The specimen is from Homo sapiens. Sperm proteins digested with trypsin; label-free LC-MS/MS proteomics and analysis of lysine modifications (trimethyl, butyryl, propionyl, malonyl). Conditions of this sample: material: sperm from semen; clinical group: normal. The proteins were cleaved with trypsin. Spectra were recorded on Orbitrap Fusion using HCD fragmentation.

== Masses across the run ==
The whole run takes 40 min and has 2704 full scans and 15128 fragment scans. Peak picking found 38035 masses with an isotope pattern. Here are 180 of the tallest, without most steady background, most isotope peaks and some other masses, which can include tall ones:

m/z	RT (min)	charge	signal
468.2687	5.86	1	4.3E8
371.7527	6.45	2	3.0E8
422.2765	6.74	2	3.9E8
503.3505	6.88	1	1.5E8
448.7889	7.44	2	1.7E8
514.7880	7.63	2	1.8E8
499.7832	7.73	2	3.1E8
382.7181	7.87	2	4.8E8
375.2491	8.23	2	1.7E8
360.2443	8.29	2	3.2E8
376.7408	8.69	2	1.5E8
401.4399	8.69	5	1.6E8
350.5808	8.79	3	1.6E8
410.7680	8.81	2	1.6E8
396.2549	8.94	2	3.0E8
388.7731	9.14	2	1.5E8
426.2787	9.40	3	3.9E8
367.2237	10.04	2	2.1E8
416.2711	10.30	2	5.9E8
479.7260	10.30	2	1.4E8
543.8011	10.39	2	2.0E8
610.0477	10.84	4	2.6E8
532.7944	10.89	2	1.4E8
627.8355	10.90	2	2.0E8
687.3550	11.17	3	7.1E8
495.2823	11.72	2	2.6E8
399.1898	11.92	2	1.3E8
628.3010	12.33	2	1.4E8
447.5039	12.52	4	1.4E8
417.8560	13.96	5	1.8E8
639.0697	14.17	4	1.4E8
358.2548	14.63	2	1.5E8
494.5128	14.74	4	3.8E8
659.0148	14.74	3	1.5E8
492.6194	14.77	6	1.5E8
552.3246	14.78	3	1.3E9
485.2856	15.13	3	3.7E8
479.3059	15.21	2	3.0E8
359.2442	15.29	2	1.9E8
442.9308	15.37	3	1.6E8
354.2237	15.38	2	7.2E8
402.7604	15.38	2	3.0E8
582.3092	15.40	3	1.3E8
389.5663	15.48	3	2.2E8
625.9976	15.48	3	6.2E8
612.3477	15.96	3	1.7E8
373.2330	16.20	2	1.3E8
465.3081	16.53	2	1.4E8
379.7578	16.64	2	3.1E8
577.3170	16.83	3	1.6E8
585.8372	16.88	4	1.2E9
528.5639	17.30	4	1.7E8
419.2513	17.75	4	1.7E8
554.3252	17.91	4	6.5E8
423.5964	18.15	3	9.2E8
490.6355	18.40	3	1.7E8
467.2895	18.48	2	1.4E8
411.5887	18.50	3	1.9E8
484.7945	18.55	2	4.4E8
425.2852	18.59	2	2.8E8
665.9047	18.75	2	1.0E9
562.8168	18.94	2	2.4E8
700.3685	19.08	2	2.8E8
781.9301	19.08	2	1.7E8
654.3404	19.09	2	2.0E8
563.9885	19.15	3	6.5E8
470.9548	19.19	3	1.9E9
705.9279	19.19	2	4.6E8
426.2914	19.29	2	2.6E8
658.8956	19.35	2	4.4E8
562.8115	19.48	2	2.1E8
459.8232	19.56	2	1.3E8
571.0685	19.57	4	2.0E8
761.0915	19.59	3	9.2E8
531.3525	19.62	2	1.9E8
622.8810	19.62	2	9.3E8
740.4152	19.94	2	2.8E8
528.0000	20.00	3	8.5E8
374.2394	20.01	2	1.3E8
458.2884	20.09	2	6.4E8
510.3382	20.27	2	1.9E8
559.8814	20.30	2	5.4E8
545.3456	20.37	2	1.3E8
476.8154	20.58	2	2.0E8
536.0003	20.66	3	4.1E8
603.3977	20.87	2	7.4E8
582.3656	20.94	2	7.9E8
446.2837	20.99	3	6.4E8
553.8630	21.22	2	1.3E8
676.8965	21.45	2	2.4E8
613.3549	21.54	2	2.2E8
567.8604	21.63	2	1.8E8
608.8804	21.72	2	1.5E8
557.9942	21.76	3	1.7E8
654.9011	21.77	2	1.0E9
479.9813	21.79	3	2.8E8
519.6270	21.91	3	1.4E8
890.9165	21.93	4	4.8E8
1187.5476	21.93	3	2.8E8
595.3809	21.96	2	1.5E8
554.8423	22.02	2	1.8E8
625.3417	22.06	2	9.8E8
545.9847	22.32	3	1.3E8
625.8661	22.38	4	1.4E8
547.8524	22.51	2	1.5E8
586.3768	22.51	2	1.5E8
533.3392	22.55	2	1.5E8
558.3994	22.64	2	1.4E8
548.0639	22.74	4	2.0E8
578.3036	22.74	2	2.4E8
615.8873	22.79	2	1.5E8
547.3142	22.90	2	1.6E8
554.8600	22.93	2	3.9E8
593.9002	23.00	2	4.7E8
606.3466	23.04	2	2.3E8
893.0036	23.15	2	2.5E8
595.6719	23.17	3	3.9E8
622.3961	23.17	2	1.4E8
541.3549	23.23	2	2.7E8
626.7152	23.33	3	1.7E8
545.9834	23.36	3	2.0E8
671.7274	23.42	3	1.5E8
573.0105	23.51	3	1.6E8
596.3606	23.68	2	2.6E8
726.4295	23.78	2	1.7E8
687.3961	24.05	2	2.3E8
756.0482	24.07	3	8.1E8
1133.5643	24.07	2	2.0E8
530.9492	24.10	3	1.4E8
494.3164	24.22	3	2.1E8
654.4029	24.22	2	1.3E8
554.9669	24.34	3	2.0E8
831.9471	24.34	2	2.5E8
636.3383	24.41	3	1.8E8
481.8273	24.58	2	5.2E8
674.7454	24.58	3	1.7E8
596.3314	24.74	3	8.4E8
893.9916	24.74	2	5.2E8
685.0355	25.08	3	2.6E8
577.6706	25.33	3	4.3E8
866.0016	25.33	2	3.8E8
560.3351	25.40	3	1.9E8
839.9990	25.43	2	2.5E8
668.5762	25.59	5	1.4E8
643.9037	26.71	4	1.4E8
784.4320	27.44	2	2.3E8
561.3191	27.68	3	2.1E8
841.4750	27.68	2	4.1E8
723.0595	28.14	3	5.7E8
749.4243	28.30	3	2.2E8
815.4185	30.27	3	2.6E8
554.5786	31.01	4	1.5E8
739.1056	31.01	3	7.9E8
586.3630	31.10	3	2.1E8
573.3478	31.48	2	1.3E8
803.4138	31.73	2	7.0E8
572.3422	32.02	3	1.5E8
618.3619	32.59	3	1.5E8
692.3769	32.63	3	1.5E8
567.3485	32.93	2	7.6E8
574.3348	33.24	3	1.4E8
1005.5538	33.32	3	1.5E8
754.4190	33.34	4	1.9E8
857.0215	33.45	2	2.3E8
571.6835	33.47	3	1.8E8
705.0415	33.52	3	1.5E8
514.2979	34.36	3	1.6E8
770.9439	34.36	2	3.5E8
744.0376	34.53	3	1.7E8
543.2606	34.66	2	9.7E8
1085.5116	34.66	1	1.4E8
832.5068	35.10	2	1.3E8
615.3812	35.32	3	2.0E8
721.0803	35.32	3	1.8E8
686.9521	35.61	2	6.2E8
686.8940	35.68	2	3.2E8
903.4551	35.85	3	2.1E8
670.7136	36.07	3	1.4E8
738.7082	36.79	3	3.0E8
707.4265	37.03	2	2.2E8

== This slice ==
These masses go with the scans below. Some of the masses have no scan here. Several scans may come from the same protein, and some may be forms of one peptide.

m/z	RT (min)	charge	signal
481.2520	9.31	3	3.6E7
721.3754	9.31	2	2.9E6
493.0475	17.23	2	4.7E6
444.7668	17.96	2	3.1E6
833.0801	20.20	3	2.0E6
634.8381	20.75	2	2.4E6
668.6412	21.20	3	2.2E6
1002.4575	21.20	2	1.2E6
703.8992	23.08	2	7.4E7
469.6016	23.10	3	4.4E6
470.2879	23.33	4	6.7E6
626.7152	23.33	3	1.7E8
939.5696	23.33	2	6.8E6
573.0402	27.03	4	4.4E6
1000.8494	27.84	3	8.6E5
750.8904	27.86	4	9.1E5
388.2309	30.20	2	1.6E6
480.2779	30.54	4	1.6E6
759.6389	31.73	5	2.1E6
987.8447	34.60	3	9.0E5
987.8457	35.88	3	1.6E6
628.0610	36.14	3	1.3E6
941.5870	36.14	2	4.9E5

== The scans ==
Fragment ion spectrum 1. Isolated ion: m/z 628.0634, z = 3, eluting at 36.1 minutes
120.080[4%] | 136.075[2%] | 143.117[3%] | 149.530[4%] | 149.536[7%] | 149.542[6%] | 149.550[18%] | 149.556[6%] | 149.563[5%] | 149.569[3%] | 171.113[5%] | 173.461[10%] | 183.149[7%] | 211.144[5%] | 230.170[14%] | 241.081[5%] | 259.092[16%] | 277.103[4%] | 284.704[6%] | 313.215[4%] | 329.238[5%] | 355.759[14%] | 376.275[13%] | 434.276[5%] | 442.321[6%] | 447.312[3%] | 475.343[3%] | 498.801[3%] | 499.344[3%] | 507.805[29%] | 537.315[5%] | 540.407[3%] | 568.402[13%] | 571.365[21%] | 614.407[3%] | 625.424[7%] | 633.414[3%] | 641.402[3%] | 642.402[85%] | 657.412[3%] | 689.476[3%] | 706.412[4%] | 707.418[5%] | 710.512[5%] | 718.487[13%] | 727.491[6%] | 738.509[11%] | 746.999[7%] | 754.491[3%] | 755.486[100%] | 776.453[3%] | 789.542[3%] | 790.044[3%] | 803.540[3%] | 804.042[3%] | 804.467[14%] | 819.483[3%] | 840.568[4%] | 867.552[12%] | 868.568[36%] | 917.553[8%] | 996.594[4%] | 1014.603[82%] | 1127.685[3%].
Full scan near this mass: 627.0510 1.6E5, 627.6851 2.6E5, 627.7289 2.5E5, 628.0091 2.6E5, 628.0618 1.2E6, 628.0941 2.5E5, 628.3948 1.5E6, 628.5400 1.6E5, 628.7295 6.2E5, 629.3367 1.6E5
Explained peaks: 143.117 int(GL-CO), 171.113 int(GL), 183.149 int(LP-CO), 211.144 int(LP), 230.170 tag ion, 259.092 y2-H2O, 277.103 y2, 329.238 b1, 442.321 b2, 498.801 y7-H2O++, 507.805 y7++, 568.402 int(PLK[TMT6plex]), 571.365 b3, 614.407 a4, 625.424 int(PLK[TMT6plex]G), 642.402 b4, 657.412 int(K[TMT6plex]GLE), 718.487 b9++, 727.491 a5, 738.509 int(PLK[TMT6plex]GL), 746.999 b10++, 755.486 b5, 803.540 b11++, 804.042 b11++ M+1, 804.467 y5, 867.552 int(PLK[TMT6plex]GLE), 868.568 b6, 917.553 y6, 996.594 y7-H2O, 1014.603 y7, 1127.685 y8
Leading candidate: [TMT6plex]-VLEALLPLK[TMT6plex]GLEE
Confidence in the match: confident, 99%
Other candidates: nothing close
Protein: Fatty acid synthase (FASN, P49327)

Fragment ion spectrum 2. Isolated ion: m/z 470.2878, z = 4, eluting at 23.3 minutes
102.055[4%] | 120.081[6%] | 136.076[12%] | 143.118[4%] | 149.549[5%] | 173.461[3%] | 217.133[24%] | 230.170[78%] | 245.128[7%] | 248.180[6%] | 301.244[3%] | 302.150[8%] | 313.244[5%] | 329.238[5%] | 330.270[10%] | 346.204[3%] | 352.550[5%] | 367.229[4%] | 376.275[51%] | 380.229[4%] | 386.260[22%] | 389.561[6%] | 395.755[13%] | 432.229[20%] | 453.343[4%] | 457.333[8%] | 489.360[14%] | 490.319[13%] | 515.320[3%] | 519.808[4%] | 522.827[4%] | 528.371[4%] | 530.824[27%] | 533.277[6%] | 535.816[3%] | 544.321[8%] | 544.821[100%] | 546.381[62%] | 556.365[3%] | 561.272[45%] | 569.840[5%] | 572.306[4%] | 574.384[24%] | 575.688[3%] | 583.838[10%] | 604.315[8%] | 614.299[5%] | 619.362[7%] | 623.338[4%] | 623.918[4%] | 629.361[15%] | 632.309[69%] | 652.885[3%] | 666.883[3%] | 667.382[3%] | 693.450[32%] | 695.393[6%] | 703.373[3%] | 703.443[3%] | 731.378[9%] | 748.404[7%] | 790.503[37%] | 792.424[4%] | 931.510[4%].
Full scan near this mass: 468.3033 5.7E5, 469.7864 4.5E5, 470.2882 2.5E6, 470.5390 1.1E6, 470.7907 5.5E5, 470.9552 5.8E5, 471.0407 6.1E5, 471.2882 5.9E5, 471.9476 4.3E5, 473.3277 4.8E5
Explained peaks: 102.055 immonium E, 120.081 immonium F, 217.133 int(PF-CO), 230.170 tag ion, 245.128 int(PF), 302.150 int(PFG), 376.275 y1, 395.755 y5++, 432.229 b2, 457.333 int(VK[TMT6plex]), 489.360 y2, 528.371 y3-H2O, 533.277 a3, 535.816 b6-H2O++, 544.821 b6++, 546.381 y3, 561.272 b3, 574.384 y6++, 604.315 a4, 614.299 b4-H2O, 623.918 y7++, 632.309 b4, 666.883 b8++, 667.382 b8++ M+1, 693.450 y4, 695.393 b9++, 731.378 b5, 790.503 y5
Leading candidate: [TMT6plex]-SDEAVK[TMT6plex]PFGLK[TMT6plex]
Confidence in the match: confident, 99%
Other candidates: nothing close
Protein: Fatty acid synthase (FASN, P49327)

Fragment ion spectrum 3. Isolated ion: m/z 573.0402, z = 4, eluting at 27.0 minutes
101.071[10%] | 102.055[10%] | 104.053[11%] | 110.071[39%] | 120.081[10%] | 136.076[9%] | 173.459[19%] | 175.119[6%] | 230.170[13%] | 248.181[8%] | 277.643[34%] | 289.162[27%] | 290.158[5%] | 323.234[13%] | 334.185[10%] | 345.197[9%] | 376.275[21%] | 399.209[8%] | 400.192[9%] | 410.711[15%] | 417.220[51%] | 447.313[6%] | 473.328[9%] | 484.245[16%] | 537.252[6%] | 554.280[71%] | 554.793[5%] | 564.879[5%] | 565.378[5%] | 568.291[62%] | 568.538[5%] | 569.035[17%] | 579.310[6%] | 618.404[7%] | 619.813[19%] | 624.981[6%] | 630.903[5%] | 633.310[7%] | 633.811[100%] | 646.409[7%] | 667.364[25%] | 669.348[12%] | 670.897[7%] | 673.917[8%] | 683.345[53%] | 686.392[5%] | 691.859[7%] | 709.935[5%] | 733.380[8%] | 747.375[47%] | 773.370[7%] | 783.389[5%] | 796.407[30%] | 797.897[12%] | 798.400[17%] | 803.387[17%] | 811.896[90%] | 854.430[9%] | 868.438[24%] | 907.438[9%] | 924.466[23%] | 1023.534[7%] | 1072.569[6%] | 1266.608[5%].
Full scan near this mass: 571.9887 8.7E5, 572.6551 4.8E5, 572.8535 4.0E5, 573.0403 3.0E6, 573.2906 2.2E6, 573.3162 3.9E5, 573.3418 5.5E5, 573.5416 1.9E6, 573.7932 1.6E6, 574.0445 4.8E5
Explained peaks: 101.071 immonium Q, 102.055 immonium E, 104.053 immonium M, 110.071 immonium H, 120.081 immonium F, 175.119 y1, 230.170 tag ion, 277.643 y5++, 289.162 y3, 334.185 y6++, 345.197 b1, 399.209 y4-H2O, 400.192 y4-NH3, 410.711 b5++, 417.220 y4, 484.245 b6++, 537.252 y5-NH3, 554.280 y5, 568.291 b8++, 568.538 precursor-H2O++++, 624.981 b14+++, 633.811 b9++, 667.364 y6, 683.345 b10++, 747.375 b11++, 796.407 y7, 803.387 b5-NH3, 811.896 b12++, 868.438 b13++, 907.438 y8-NH3, 924.466 y8, 1023.534 y9, 1266.608 b9
Leading candidate: [TMT6plex]-DGFRDFPAMVQELHQGGR
Confidence in the match: confident, 99%
Other candidates: nothing close
Protein: Lysosomal alpha-glucosidase (GAA, P10253)

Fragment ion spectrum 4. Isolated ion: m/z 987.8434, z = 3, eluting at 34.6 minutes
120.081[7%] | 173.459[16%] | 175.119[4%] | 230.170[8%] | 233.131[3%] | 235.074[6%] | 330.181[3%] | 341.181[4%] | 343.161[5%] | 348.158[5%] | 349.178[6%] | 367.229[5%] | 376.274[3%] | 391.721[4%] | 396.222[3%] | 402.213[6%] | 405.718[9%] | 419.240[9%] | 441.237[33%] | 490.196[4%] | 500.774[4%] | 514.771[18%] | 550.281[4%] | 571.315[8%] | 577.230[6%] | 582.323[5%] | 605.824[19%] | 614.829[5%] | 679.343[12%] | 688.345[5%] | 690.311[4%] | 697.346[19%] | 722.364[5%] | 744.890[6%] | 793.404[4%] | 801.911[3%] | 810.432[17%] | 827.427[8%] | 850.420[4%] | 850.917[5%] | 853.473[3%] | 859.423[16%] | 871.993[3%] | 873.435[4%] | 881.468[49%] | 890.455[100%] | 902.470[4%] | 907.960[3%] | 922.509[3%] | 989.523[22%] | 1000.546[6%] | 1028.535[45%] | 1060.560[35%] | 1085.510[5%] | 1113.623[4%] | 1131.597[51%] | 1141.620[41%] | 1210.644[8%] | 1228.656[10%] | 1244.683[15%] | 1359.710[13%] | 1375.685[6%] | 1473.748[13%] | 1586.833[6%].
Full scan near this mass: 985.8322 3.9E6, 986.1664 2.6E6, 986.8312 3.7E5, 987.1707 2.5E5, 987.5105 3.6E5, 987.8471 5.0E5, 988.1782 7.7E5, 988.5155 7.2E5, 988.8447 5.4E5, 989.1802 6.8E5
Explained peaks: 120.081 immonium F, 175.119 y1, 230.170 tag ion, 235.074 int(SM[Oxidation]), 341.181 int(PATA), 343.161 int(LND), 348.158 int(LSM[Oxidation]), 349.178 b4++, 367.229 b1, 402.213 y3-NH3, 405.718 b5++, 419.240 y3, 441.237 b6++, 490.196 int(M[Oxidation]LND), 514.771 b7++, 550.281 y4, 571.315 b8++, 582.323 b3, 605.824 b9-H2O++, 614.829 b9++, 679.343 b4-H2O, 688.345 b10++, 697.346 b4, 722.364 y6, 744.890 b11++, 793.404 y7, 801.911 b12++, 810.432 b5, 850.420 b13-H2O++, 850.917 b13-NH3++, 853.473 a6, 859.423 b13++, 873.435 y8-NH3, 881.468 b6, 890.455 y8, 989.523 y9, 1000.546 a7, 1028.535 b7, 1060.560 y10, 1113.623 a8, 1131.597 y11, 1141.620 b8, 1210.644 b9-H2O, 1228.656 b9, 1244.683 y12, 1359.710 y13, 1375.685 b10, 1473.748 y14, 1586.833 y15
Leading candidate: [TMT6plex]-HSQDLAFLSM[Oxidation]LNDIAAVPATAMPFR
Confidence in the match: confident, 99%
Other candidates: nothing close
Protein: Fatty acid synthase (FASN, P49327)

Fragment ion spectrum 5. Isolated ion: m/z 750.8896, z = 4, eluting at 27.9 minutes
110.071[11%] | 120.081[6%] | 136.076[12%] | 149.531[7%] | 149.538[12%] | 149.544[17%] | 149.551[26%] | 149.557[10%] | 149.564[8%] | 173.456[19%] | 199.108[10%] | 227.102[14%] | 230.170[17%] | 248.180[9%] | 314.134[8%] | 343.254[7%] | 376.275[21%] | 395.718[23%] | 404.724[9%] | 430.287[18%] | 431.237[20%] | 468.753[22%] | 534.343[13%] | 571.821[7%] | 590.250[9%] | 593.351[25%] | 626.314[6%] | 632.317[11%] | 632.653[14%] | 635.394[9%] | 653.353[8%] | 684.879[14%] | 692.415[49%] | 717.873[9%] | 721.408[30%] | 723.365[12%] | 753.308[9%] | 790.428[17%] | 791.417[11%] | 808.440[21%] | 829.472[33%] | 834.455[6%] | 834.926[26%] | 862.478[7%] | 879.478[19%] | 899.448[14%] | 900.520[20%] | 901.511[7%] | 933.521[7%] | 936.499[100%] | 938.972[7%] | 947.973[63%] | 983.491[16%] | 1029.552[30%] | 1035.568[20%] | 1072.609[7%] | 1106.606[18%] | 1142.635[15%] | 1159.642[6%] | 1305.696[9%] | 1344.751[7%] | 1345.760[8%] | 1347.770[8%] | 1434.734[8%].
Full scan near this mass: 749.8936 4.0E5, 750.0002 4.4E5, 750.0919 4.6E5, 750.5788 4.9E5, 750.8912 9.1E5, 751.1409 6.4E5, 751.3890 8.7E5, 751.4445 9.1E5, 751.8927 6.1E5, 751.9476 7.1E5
Explained peaks: 110.071 immonium H, 120.081 immonium F, 136.076 immonium Y, 199.108 int(PE-CO), 227.102 int(PE), 230.170 tag ion, 314.134 int(PES), 376.275 y1, 430.287 b2, 534.343 y3, 571.821 y9++, 590.250 int(PESFE), 593.351 b3, 632.317 y15+++, 632.653 y15+++ M+1, 635.394 y4, 653.353 y10++, 692.415 y5, 717.873 y11++, 721.408 b4, 753.308 int(PESFEY), 790.428 b5-H2O, 808.440 b5, 829.472 y6, 834.926 y13++, 879.478 b6, 899.448 y14++, 936.499 b7, 938.972 y15-H2O++, 947.973 y15++, 983.491 y16++, 1029.552 y8, 1035.568 b8, 1106.606 b9, 1142.635 y9, 1305.696 y10, 1434.734 y11
Leading candidate: [TMT6plex]-SLYQSAGVAPESFEYIEAHGTGTK[TMT6plex]
Confidence in the match: confident, 99%
Other candidates: nothing close
Protein: Fatty acid synthase (FASN, P49327)

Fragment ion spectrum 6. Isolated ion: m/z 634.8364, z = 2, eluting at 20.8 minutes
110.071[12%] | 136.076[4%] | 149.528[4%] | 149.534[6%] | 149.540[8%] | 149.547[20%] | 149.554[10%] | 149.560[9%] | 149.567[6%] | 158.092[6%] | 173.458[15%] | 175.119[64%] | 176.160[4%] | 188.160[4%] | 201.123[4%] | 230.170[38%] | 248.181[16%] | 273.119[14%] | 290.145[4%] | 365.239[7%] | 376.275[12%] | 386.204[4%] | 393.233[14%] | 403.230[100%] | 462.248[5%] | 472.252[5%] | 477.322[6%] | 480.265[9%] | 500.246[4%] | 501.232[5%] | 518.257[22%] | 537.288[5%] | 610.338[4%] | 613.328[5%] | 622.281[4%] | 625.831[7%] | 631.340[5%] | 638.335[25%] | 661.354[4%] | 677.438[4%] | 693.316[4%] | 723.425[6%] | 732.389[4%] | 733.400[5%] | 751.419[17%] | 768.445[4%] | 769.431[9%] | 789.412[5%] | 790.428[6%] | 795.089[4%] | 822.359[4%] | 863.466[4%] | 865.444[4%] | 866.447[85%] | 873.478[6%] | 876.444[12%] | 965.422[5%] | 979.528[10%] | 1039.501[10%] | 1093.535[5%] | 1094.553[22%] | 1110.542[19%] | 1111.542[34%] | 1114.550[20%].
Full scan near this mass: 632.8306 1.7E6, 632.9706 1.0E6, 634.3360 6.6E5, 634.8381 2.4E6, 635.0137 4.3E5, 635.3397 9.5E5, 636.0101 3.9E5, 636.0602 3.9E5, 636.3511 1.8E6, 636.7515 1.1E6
Explained peaks: 136.076 immonium Y, 158.092 y1-NH3, 175.119 y1, 230.170 tag ion, 273.119 y2-NH3, 290.145 y2, 365.239 a1, 386.204 y3-NH3, 393.233 b1, 403.230 y3, 480.265 b2, 500.246 y4-H2O, 501.232 y4-NH3, 518.257 y4, 537.288 b3, 610.338 a4, 613.328 y5-H2O, 625.831 precursor-H2O++, 631.340 y5, 638.335 b4, 723.425 a5, 732.389 y6, 751.419 b5, 789.412 y7, 866.447 b6, 876.444 y8, 979.528 b7, 1094.553 b8
Leading candidate: [TMT6plex]-YSGTLN[Deamidated]LDR
Confidence in the match: confident, 99%
Other candidates: nothing close
Protein: Fatty acid synthase (FASN, P49327)

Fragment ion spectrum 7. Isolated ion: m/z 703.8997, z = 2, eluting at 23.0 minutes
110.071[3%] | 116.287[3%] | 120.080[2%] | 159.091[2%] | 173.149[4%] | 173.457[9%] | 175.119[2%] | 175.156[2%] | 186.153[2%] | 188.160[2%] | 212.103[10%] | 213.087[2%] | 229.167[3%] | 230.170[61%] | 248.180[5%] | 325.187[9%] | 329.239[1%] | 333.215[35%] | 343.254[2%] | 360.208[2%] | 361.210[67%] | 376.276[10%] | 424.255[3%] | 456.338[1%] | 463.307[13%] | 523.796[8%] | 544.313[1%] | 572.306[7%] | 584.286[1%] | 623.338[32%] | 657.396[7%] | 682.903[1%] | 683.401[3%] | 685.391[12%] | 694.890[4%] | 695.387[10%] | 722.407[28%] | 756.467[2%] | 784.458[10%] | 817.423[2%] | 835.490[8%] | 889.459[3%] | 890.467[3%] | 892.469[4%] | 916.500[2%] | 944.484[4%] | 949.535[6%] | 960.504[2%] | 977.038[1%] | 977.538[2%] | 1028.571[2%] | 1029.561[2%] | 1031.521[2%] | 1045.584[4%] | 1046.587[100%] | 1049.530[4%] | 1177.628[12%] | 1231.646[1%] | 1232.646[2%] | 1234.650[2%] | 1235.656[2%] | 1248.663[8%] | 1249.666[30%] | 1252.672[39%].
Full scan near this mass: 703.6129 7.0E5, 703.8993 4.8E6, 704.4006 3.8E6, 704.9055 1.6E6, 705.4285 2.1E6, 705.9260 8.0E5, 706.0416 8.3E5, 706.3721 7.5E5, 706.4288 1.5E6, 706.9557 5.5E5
Explained peaks: 212.103 int(PN), 230.170 tag ion, 325.187 int(PNI), 333.215 a1, 361.210 b1, 376.276 y1, 424.255 int(PNIV), 463.307 y2, 523.796 y7++, 544.313 a3, 572.306 b3, 584.286 int(PNIVC[Carbamidomethyl]), 623.338 y3, 657.396 a4, 685.391 b4, 694.890 precursor-H2O++, 695.387 precursor-NH3++, 722.407 y4, 756.467 a5, 784.458 b5, 835.490 y5, 916.500 a6, 944.484 b6, 949.535 y6, 1028.571 y7-H2O, 1029.561 y7-NH3, 1031.521 b7, 1046.587 y7
Leading candidate: [TMT6plex]-MPNIVC[Carbamidomethyl]SK[TMT6plex]
Confidence in the match: confident, 99%
Other candidates: nothing close
Protein: L-lactate dehydrogenase A-like 6B (LDHAL6B, Q9BYZ2)

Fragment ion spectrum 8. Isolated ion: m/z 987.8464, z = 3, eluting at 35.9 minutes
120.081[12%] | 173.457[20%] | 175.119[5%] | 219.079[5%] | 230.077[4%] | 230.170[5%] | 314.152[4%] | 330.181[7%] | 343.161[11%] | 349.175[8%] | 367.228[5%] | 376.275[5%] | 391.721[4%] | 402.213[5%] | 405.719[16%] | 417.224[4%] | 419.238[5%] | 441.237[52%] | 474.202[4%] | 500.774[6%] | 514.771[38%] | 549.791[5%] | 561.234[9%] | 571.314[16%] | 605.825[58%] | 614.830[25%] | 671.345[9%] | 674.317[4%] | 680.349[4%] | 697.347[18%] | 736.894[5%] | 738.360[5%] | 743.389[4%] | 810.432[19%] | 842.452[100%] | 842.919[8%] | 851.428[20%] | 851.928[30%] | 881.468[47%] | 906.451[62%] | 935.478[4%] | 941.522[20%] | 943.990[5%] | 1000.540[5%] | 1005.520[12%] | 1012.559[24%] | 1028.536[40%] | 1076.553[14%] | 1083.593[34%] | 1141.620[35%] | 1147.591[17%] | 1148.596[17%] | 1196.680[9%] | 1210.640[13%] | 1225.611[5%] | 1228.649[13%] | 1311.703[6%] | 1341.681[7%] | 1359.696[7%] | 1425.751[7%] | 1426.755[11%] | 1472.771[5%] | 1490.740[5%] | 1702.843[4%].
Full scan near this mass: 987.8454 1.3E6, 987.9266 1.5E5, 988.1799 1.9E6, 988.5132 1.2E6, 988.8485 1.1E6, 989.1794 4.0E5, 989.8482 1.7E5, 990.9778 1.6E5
Same precursor as scan 4. A modification may sit on another residue here, which would move the fragments between the two sites. The peaks in common include scan 4's b7, b7++, b8, b8++, b9, b9++, y1 and y3.
Explained peaks: 120.081 immonium F, 175.119 y1, 219.079 int(SM), 230.077 int(ND), 230.170 tag ion, 343.161 int(LND), 349.175 b4++, 367.228 b1, 402.213 y3-NH3, 405.719 b5++, 419.238 y3, 441.237 b6++, 474.202 int(MLND), 514.771 b7++, 571.314 b8++, 605.825 b9-H2O++, 614.830 b9++, 671.345 b10-H2O++, 680.349 b10++, 697.347 b4, 736.894 b11++, 738.360 y6, 810.432 b5, 842.452 y8-CH4SO, 842.919 b13-NH3++, 851.428 b13++, 851.928 b13++ M+1, 881.468 b6, 906.451 y8, 941.522 y9-CH4SO, 1000.540 a7, 1005.520 y9, 1012.559 y10-CH4SO, 1028.536 b7, 1076.553 y10, 1083.593 y11-CH4SO, 1141.620 b8, 1147.591 y11, 1148.596 y11 M+1, 1196.680 y12-CH4SO, 1210.640 b9-H2O, 1228.649 b9, 1311.703 y13-CH4SO, 1341.681 b10-H2O, 1359.696 b10, 1425.751 y14-CH4SO, 1426.755 y14-CH4SO M+1, 1472.771 b11
Leading candidate: [TMT6plex]-HSQDLAFLSMLNDIAAVPATAM[Oxidation]PFR
Confidence in the match: confident, 99%
Other candidates: nothing close
Protein: Fatty acid synthase (FASN, P49327)

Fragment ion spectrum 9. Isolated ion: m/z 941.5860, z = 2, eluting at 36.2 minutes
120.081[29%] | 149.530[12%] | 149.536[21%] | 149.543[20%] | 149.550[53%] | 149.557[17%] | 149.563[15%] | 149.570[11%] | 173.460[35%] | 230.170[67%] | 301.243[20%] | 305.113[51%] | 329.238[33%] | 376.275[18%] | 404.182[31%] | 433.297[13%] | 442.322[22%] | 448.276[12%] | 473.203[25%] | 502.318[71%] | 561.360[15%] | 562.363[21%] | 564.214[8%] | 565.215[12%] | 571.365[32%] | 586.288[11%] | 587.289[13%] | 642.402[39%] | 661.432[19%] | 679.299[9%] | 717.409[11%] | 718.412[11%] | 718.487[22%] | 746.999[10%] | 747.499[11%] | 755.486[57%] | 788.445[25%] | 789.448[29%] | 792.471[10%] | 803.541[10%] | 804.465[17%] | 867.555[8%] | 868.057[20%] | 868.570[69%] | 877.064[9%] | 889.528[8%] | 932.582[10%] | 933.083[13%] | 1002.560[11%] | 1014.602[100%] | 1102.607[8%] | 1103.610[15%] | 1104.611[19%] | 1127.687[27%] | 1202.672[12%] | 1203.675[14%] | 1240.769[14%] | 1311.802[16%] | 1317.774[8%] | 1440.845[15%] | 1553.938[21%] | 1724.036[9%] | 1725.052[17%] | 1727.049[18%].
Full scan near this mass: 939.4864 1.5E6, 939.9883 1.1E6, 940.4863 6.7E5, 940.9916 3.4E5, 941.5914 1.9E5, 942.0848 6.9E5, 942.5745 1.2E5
The same neutral mass as scan 1, in a different charge state and at about the same time. Shared peaks include that scan's b5, b6, b9++, b10++, b11++, y5, y7 and y8.
Explained peaks: 230.170 tag ion, 301.243 a1, 329.238 b1, 442.322 b2, 571.365 b3, 642.402 b4, 718.487 b9++, 746.999 b10++, 747.499 b10++ M+1, 755.486 b5, 803.541 b11++, 804.465 y5, 867.555 int(PLK[TMT6plex]GLE), 868.057 b12++, 868.570 b6, 932.582 precursor-H2O++, 933.083 precursor-H2O++ M+1, 1014.602 y7, 1127.687 y8, 1240.769 y9, 1311.802 y10, 1440.845 y11, 1553.938 y12
Leading candidate: [TMT6plex]-VLEALLPLK[TMT6plex]GLEE
Confidence in the match: confident, 99%
Other candidates: nothing close
Protein: Fatty acid synthase (FASN, P49327)

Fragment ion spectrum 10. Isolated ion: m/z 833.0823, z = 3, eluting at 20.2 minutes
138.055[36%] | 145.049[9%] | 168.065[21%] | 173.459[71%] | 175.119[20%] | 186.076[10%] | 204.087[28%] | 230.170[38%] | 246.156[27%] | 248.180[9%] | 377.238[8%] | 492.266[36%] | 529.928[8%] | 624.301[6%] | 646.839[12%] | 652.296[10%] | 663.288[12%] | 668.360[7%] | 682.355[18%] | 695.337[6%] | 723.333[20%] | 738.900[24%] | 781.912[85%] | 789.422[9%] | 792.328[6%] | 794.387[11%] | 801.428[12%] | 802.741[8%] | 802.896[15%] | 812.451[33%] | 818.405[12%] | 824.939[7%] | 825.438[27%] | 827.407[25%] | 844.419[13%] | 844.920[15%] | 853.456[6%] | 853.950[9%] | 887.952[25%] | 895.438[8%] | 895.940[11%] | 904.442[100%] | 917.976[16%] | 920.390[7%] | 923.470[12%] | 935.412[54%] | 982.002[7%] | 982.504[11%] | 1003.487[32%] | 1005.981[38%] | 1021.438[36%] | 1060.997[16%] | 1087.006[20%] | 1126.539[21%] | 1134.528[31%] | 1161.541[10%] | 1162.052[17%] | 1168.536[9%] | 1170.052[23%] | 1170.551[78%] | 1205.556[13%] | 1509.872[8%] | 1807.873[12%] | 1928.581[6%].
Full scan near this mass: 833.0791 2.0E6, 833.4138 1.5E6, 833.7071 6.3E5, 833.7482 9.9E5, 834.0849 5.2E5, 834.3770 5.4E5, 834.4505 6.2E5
Explained peaks: 175.119 y1, 230.170 tag ion, 246.156 y2, 377.238 b1, 492.266 b2, 624.301 a3, 646.839 b7++, 652.296 b3, 663.288 y5, 682.355 b8++, 695.337 a4, 723.333 b4, 738.900 b9++, 781.912 y11++, 789.422 b10++, 792.328 y6, 827.407 precursor-NH3+++, 853.456 b11++, 853.950 b11++ M+1, 887.952 y13++, 917.976 b12++, 920.390 y7, 923.470 y14++, 935.412 b6, 982.002 b13++, 982.504 b13++ M+1, 1003.487 y15++, 1021.438 y8, 1060.997 y16++, 1126.539 b15++, 1134.528 y9, 1162.052 b16++, 1205.556 y10
Leading candidate: [TMT6plex]-FDC[Carbamidomethyl]APDK[TMT6plex]AITQEQC[Carbamidomethyl]EAR
Confidence in the match: confident, 99%
Other candidates: nothing close
Protein: Lysosomal alpha-glucosidase (GAA, P10253)

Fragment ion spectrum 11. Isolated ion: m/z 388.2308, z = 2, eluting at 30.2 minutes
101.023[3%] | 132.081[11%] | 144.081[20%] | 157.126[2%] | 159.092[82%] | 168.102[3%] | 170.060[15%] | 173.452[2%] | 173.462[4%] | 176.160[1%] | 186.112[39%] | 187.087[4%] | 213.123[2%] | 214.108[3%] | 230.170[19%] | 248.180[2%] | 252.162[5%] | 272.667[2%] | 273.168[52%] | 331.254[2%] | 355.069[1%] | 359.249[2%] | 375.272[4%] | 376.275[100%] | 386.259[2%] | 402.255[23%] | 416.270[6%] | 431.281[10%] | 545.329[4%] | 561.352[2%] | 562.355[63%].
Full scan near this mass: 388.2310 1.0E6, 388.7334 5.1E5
Explained peaks: nothing assigned
Leading candidate: unknown

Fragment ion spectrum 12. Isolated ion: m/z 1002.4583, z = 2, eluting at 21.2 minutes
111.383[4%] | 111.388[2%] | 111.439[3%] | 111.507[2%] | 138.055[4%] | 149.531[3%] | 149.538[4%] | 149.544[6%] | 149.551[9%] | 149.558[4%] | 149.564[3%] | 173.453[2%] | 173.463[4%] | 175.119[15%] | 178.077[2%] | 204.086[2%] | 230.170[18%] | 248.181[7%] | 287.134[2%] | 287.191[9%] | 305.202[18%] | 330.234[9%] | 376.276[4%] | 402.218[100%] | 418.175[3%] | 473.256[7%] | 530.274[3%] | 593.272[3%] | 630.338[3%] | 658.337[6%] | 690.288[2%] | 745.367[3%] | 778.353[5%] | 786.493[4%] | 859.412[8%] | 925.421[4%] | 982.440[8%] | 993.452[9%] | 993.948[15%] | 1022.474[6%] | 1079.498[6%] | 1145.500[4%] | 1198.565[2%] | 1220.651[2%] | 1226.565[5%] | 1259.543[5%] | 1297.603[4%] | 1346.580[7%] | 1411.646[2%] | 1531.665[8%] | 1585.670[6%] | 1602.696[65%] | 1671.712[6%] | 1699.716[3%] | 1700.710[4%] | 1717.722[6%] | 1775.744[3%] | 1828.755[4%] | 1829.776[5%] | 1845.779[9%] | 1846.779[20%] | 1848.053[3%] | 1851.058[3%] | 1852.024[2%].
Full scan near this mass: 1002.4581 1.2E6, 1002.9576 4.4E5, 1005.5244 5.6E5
Explained peaks: 175.119 y1, 230.170 tag ion, 287.134 y2-NH3, 287.191 b1, 402.218 b2, 418.175 y3-NH3, 473.256 b3, 530.274 b4, 593.272 y5, 630.338 a5, 658.337 b5, 690.288 y6-NH3, 745.367 b6, 778.353 y7, 859.412 b7, 925.421 y8, 982.440 y9, 993.452 precursor-H2O++, 993.948 precursor-NH3++, 1022.474 b8, 1079.498 b9, 1145.500 y10, 1198.565 a10, 1226.565 b10, 1259.543 y11, 1297.603 b11, 1346.580 y12, 1411.646 b12, 1531.665 y14, 1585.670 y15-NH3, 1602.696 y15, 1699.716 y16-H2O, 1700.710 y16-NH3, 1717.722 y16
Leading candidate: [TMT6plex]-GN[Deamidated]AGQSNYGFANSAMER
Confidence in the match: confident, 99%
Other candidates: nothing close
Protein: Fatty acid synthase (FASN, P49327)

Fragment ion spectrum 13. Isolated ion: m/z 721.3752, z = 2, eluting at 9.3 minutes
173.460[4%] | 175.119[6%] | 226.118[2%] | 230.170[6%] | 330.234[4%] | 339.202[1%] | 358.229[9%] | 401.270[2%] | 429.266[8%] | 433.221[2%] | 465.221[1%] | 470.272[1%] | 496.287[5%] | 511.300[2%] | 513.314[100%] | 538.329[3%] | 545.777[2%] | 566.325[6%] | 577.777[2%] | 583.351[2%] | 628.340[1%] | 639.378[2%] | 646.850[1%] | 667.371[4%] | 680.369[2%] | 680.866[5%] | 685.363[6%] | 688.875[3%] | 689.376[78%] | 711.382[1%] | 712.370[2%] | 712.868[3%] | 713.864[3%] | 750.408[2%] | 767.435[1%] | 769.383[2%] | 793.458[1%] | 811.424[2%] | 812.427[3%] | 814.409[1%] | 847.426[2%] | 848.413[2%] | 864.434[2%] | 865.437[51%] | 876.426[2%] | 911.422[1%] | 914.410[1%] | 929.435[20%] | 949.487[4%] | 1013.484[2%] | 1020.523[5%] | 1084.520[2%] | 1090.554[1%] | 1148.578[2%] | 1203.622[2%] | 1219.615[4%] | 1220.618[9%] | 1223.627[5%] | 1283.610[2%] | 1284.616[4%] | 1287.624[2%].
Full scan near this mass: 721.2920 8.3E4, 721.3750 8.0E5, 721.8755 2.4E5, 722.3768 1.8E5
Explained peaks: 175.119 y1, 226.118 int(PQ), 230.170 tag ion, 330.234 a1, 339.202 int(PQL), 358.229 b1, 401.270 a2, 429.266 b2, 465.221 b6++, 496.287 y4-NH3, 513.314 y4, 538.329 a3, 566.325 b3, 577.777 b8++, 628.340 y5, 639.378 a4, 667.371 b4, 689.376 precursor-CH4SO++, 711.382 y6-CH4SO, 712.370 precursor-H2O++, 712.868 precursor-NH3++, 750.408 b5-CH4SO, 812.427 y7-CH4SO, 814.409 b5, 865.437 b6-CH4SO, 876.426 y7, 911.422 b6-H2O, 929.435 b6, 949.487 y8-CH4SO, 1013.484 y8, 1020.523 y9-CH4SO, 1084.520 y9, 1090.554 b8-CH4SO
Leading candidate: [TMT6plex]-QAHTM[Oxidation]DPQLR
Confidence in the match: confident, 99%
Other candidates: nothing close
Protein: Fatty acid synthase (FASN, P49327)

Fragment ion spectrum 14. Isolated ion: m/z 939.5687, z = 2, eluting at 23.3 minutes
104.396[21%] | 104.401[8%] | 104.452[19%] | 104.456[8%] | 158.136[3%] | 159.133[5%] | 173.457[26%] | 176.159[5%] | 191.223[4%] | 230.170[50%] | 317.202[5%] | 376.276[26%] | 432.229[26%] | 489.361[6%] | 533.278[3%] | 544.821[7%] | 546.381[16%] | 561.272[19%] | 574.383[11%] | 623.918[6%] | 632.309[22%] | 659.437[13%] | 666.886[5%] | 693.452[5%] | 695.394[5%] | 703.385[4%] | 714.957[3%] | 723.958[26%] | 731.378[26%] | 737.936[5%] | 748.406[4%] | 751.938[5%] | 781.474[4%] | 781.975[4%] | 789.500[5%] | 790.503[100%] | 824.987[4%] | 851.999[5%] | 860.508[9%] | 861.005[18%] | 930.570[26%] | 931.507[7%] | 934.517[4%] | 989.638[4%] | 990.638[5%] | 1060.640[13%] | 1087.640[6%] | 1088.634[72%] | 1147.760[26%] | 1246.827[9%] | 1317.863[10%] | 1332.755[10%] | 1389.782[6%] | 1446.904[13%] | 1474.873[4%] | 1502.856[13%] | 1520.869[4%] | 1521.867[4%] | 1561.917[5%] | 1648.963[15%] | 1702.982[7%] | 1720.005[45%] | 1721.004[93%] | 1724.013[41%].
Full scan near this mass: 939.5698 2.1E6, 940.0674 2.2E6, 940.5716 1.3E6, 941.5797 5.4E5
Same neutral mass as scan 2, in a different charge state and at about the same time. Shared peaks include that scan's b9++, y1, y2, y3, y4, y5, y6++ and y7++.
Explained peaks: 230.170 tag ion, 317.202 b1, 376.276 y1, 432.229 b2, 489.361 y2, 533.278 a3, 544.821 b6++, 546.381 y3, 561.272 b3, 574.383 y6++, 623.918 y7++, 632.309 b4, 659.437 y8++, 666.886 b8++, 693.452 y4, 695.394 b9++, 703.385 a5, 714.957 y9-H2O++, 723.958 y9++, 731.378 b5, 751.938 b10++, 781.474 y10++, 781.975 y10++ M+1, 790.503 y5, 930.570 precursor-H2O++, 1060.640 a6, 1088.634 b6, 1147.760 y6, 1246.827 y7, 1317.863 y8, 1332.755 b8, 1389.782 b9, 1446.904 y9, 1474.873 a10, 1502.856 b10
Leading candidate: [TMT6plex]-SDEAVK[TMT6plex]PFGLK[TMT6plex]
Confidence in the match: confident, 99%
Other candidates: nothing close
Protein: Fatty acid synthase (FASN, P49327)

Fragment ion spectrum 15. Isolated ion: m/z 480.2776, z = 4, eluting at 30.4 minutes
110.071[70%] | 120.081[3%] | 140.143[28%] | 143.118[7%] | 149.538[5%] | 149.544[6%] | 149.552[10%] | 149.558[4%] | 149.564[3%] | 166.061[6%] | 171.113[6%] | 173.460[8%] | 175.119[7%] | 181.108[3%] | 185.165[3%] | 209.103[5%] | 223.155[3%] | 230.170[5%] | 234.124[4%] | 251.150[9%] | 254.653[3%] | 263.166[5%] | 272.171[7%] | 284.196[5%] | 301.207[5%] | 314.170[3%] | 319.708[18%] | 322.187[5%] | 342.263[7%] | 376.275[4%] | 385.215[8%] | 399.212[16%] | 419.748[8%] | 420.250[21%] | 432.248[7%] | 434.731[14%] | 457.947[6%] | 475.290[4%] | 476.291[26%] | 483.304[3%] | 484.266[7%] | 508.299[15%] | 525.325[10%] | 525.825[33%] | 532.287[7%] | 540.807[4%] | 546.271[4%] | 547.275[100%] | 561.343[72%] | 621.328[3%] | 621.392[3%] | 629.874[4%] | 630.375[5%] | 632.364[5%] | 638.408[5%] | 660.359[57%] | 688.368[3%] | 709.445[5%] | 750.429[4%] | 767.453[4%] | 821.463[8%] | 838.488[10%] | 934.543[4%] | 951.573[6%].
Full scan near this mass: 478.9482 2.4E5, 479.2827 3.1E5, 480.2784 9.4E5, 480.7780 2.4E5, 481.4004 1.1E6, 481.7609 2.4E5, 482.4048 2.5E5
Explained peaks: 110.071 immonium H, 143.118 int(AV-CO), 171.113 int(AV), 175.119 y1, 181.108 int(HA-CO), 209.103 int(HA), 223.155 int(LH-CO), 230.170 tag ion, 251.150 int(LH), 254.653 y4-NH3++, 263.166 y4++, 272.171 y2, 284.196 int(AVL), 301.207 b1, 314.170 int(LAE), 319.708 y5++, 322.187 int(LHA), 399.212 b5++, 419.748 y7++, 420.250 y11+++, 432.248 b2, 434.731 b6++, 457.947 y12+++, 476.291 y8++, 484.266 b7++, 508.299 y4-NH3, 525.325 y4, 525.825 y9++, 540.807 b8++, 547.275 b3, 561.343 y10++, 629.874 y11++, 630.375 y11++ M+1, 632.364 a4, 638.408 y5, 660.359 b4, 750.429 y6-NH3, 767.453 y6, 821.463 y7-NH3, 838.488 y7, 934.543 y8-NH3, 951.573 y8
Leading candidate: [TMT6plex]-AMDLHAVLAELPRPR
Confidence in the match: confident, 99%
Other candidates: nothing close
Protein: Nuclear receptor-binding protein 2 (NRBP2, Q9NSY0)

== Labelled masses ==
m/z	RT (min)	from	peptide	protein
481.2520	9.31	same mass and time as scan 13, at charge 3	[TMT6plex]-QAHTM[Oxidation]DPQLR	FASN
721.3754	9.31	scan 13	[TMT6plex]-QAHTM[Oxidation]DPQLR	FASN
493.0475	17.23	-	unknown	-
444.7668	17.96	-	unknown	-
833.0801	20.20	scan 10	[TMT6plex]-FDC[Carbamidomethyl]APDK[TMT6plex]AITQEQC[Carbamidomethyl]EAR	GAA
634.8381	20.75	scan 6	[TMT6plex]-YSGTLN[Deamidated]LDR	FASN
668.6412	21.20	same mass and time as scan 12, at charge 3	[TMT6plex]-GN[Deamidated]AGQSNYGFANSAMER	FASN
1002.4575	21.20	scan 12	[TMT6plex]-GN[Deamidated]AGQSNYGFANSAMER	FASN
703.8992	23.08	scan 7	[TMT6plex]-MPNIVC[Carbamidomethyl]SK[TMT6plex]	LDHAL6B
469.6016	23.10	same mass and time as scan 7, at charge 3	[TMT6plex]-MPNIVC[Carbamidomethyl]SK[TMT6plex]	LDHAL6B
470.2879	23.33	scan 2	[TMT6plex]-SDEAVK[TMT6plex]PFGLK[TMT6plex]	FASN
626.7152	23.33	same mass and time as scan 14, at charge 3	[TMT6plex]-SDEAVK[TMT6plex]PFGLK[TMT6plex]	FASN
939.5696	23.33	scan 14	[TMT6plex]-SDEAVK[TMT6plex]PFGLK[TMT6plex]	FASN
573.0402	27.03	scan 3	[TMT6plex]-DGFRDFPAMVQELHQGGR	GAA
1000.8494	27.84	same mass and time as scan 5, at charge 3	[TMT6plex]-SLYQSAGVAPESFEYIEAHGTGTK[TMT6plex]	FASN
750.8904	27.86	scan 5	[TMT6plex]-SLYQSAGVAPESFEYIEAHGTGTK[TMT6plex]	FASN
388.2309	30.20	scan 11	unknown	-
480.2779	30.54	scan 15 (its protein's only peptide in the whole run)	[TMT6plex]-AMDLHAVLAELPRPR	NRBP2 (rests on one peptide)
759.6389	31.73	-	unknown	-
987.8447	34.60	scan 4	[TMT6plex]-HSQDLAFLSM[Oxidation]LNDIAAVPATAMPFR	FASN
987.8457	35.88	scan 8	[TMT6plex]-HSQDLAFLSMLNDIAAVPATAM[Oxidation]PFR	FASN
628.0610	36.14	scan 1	[TMT6plex]-VLEALLPLK[TMT6plex]GLEE	FASN
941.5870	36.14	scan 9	[TMT6plex]-VLEALLPLK[TMT6plex]GLEE	FASN

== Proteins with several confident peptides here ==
- Scans 1, 2, 4, 5, 6, 8, 9, 12, 13 and 14: 7 peptides of Fatty acid synthase (FASN, P49327). These scans cover residues 71-80, 275-298, 444-468, 523-533, 1996-2004, 2027-2043 and 2383-2395 of its 2511 residues.
- Scans 3 and 10: 2 peptides of Lysosomal alpha-glucosidase (GAA, P10253). These scans cover residues 90-106 and 419-436 of its 952 residues.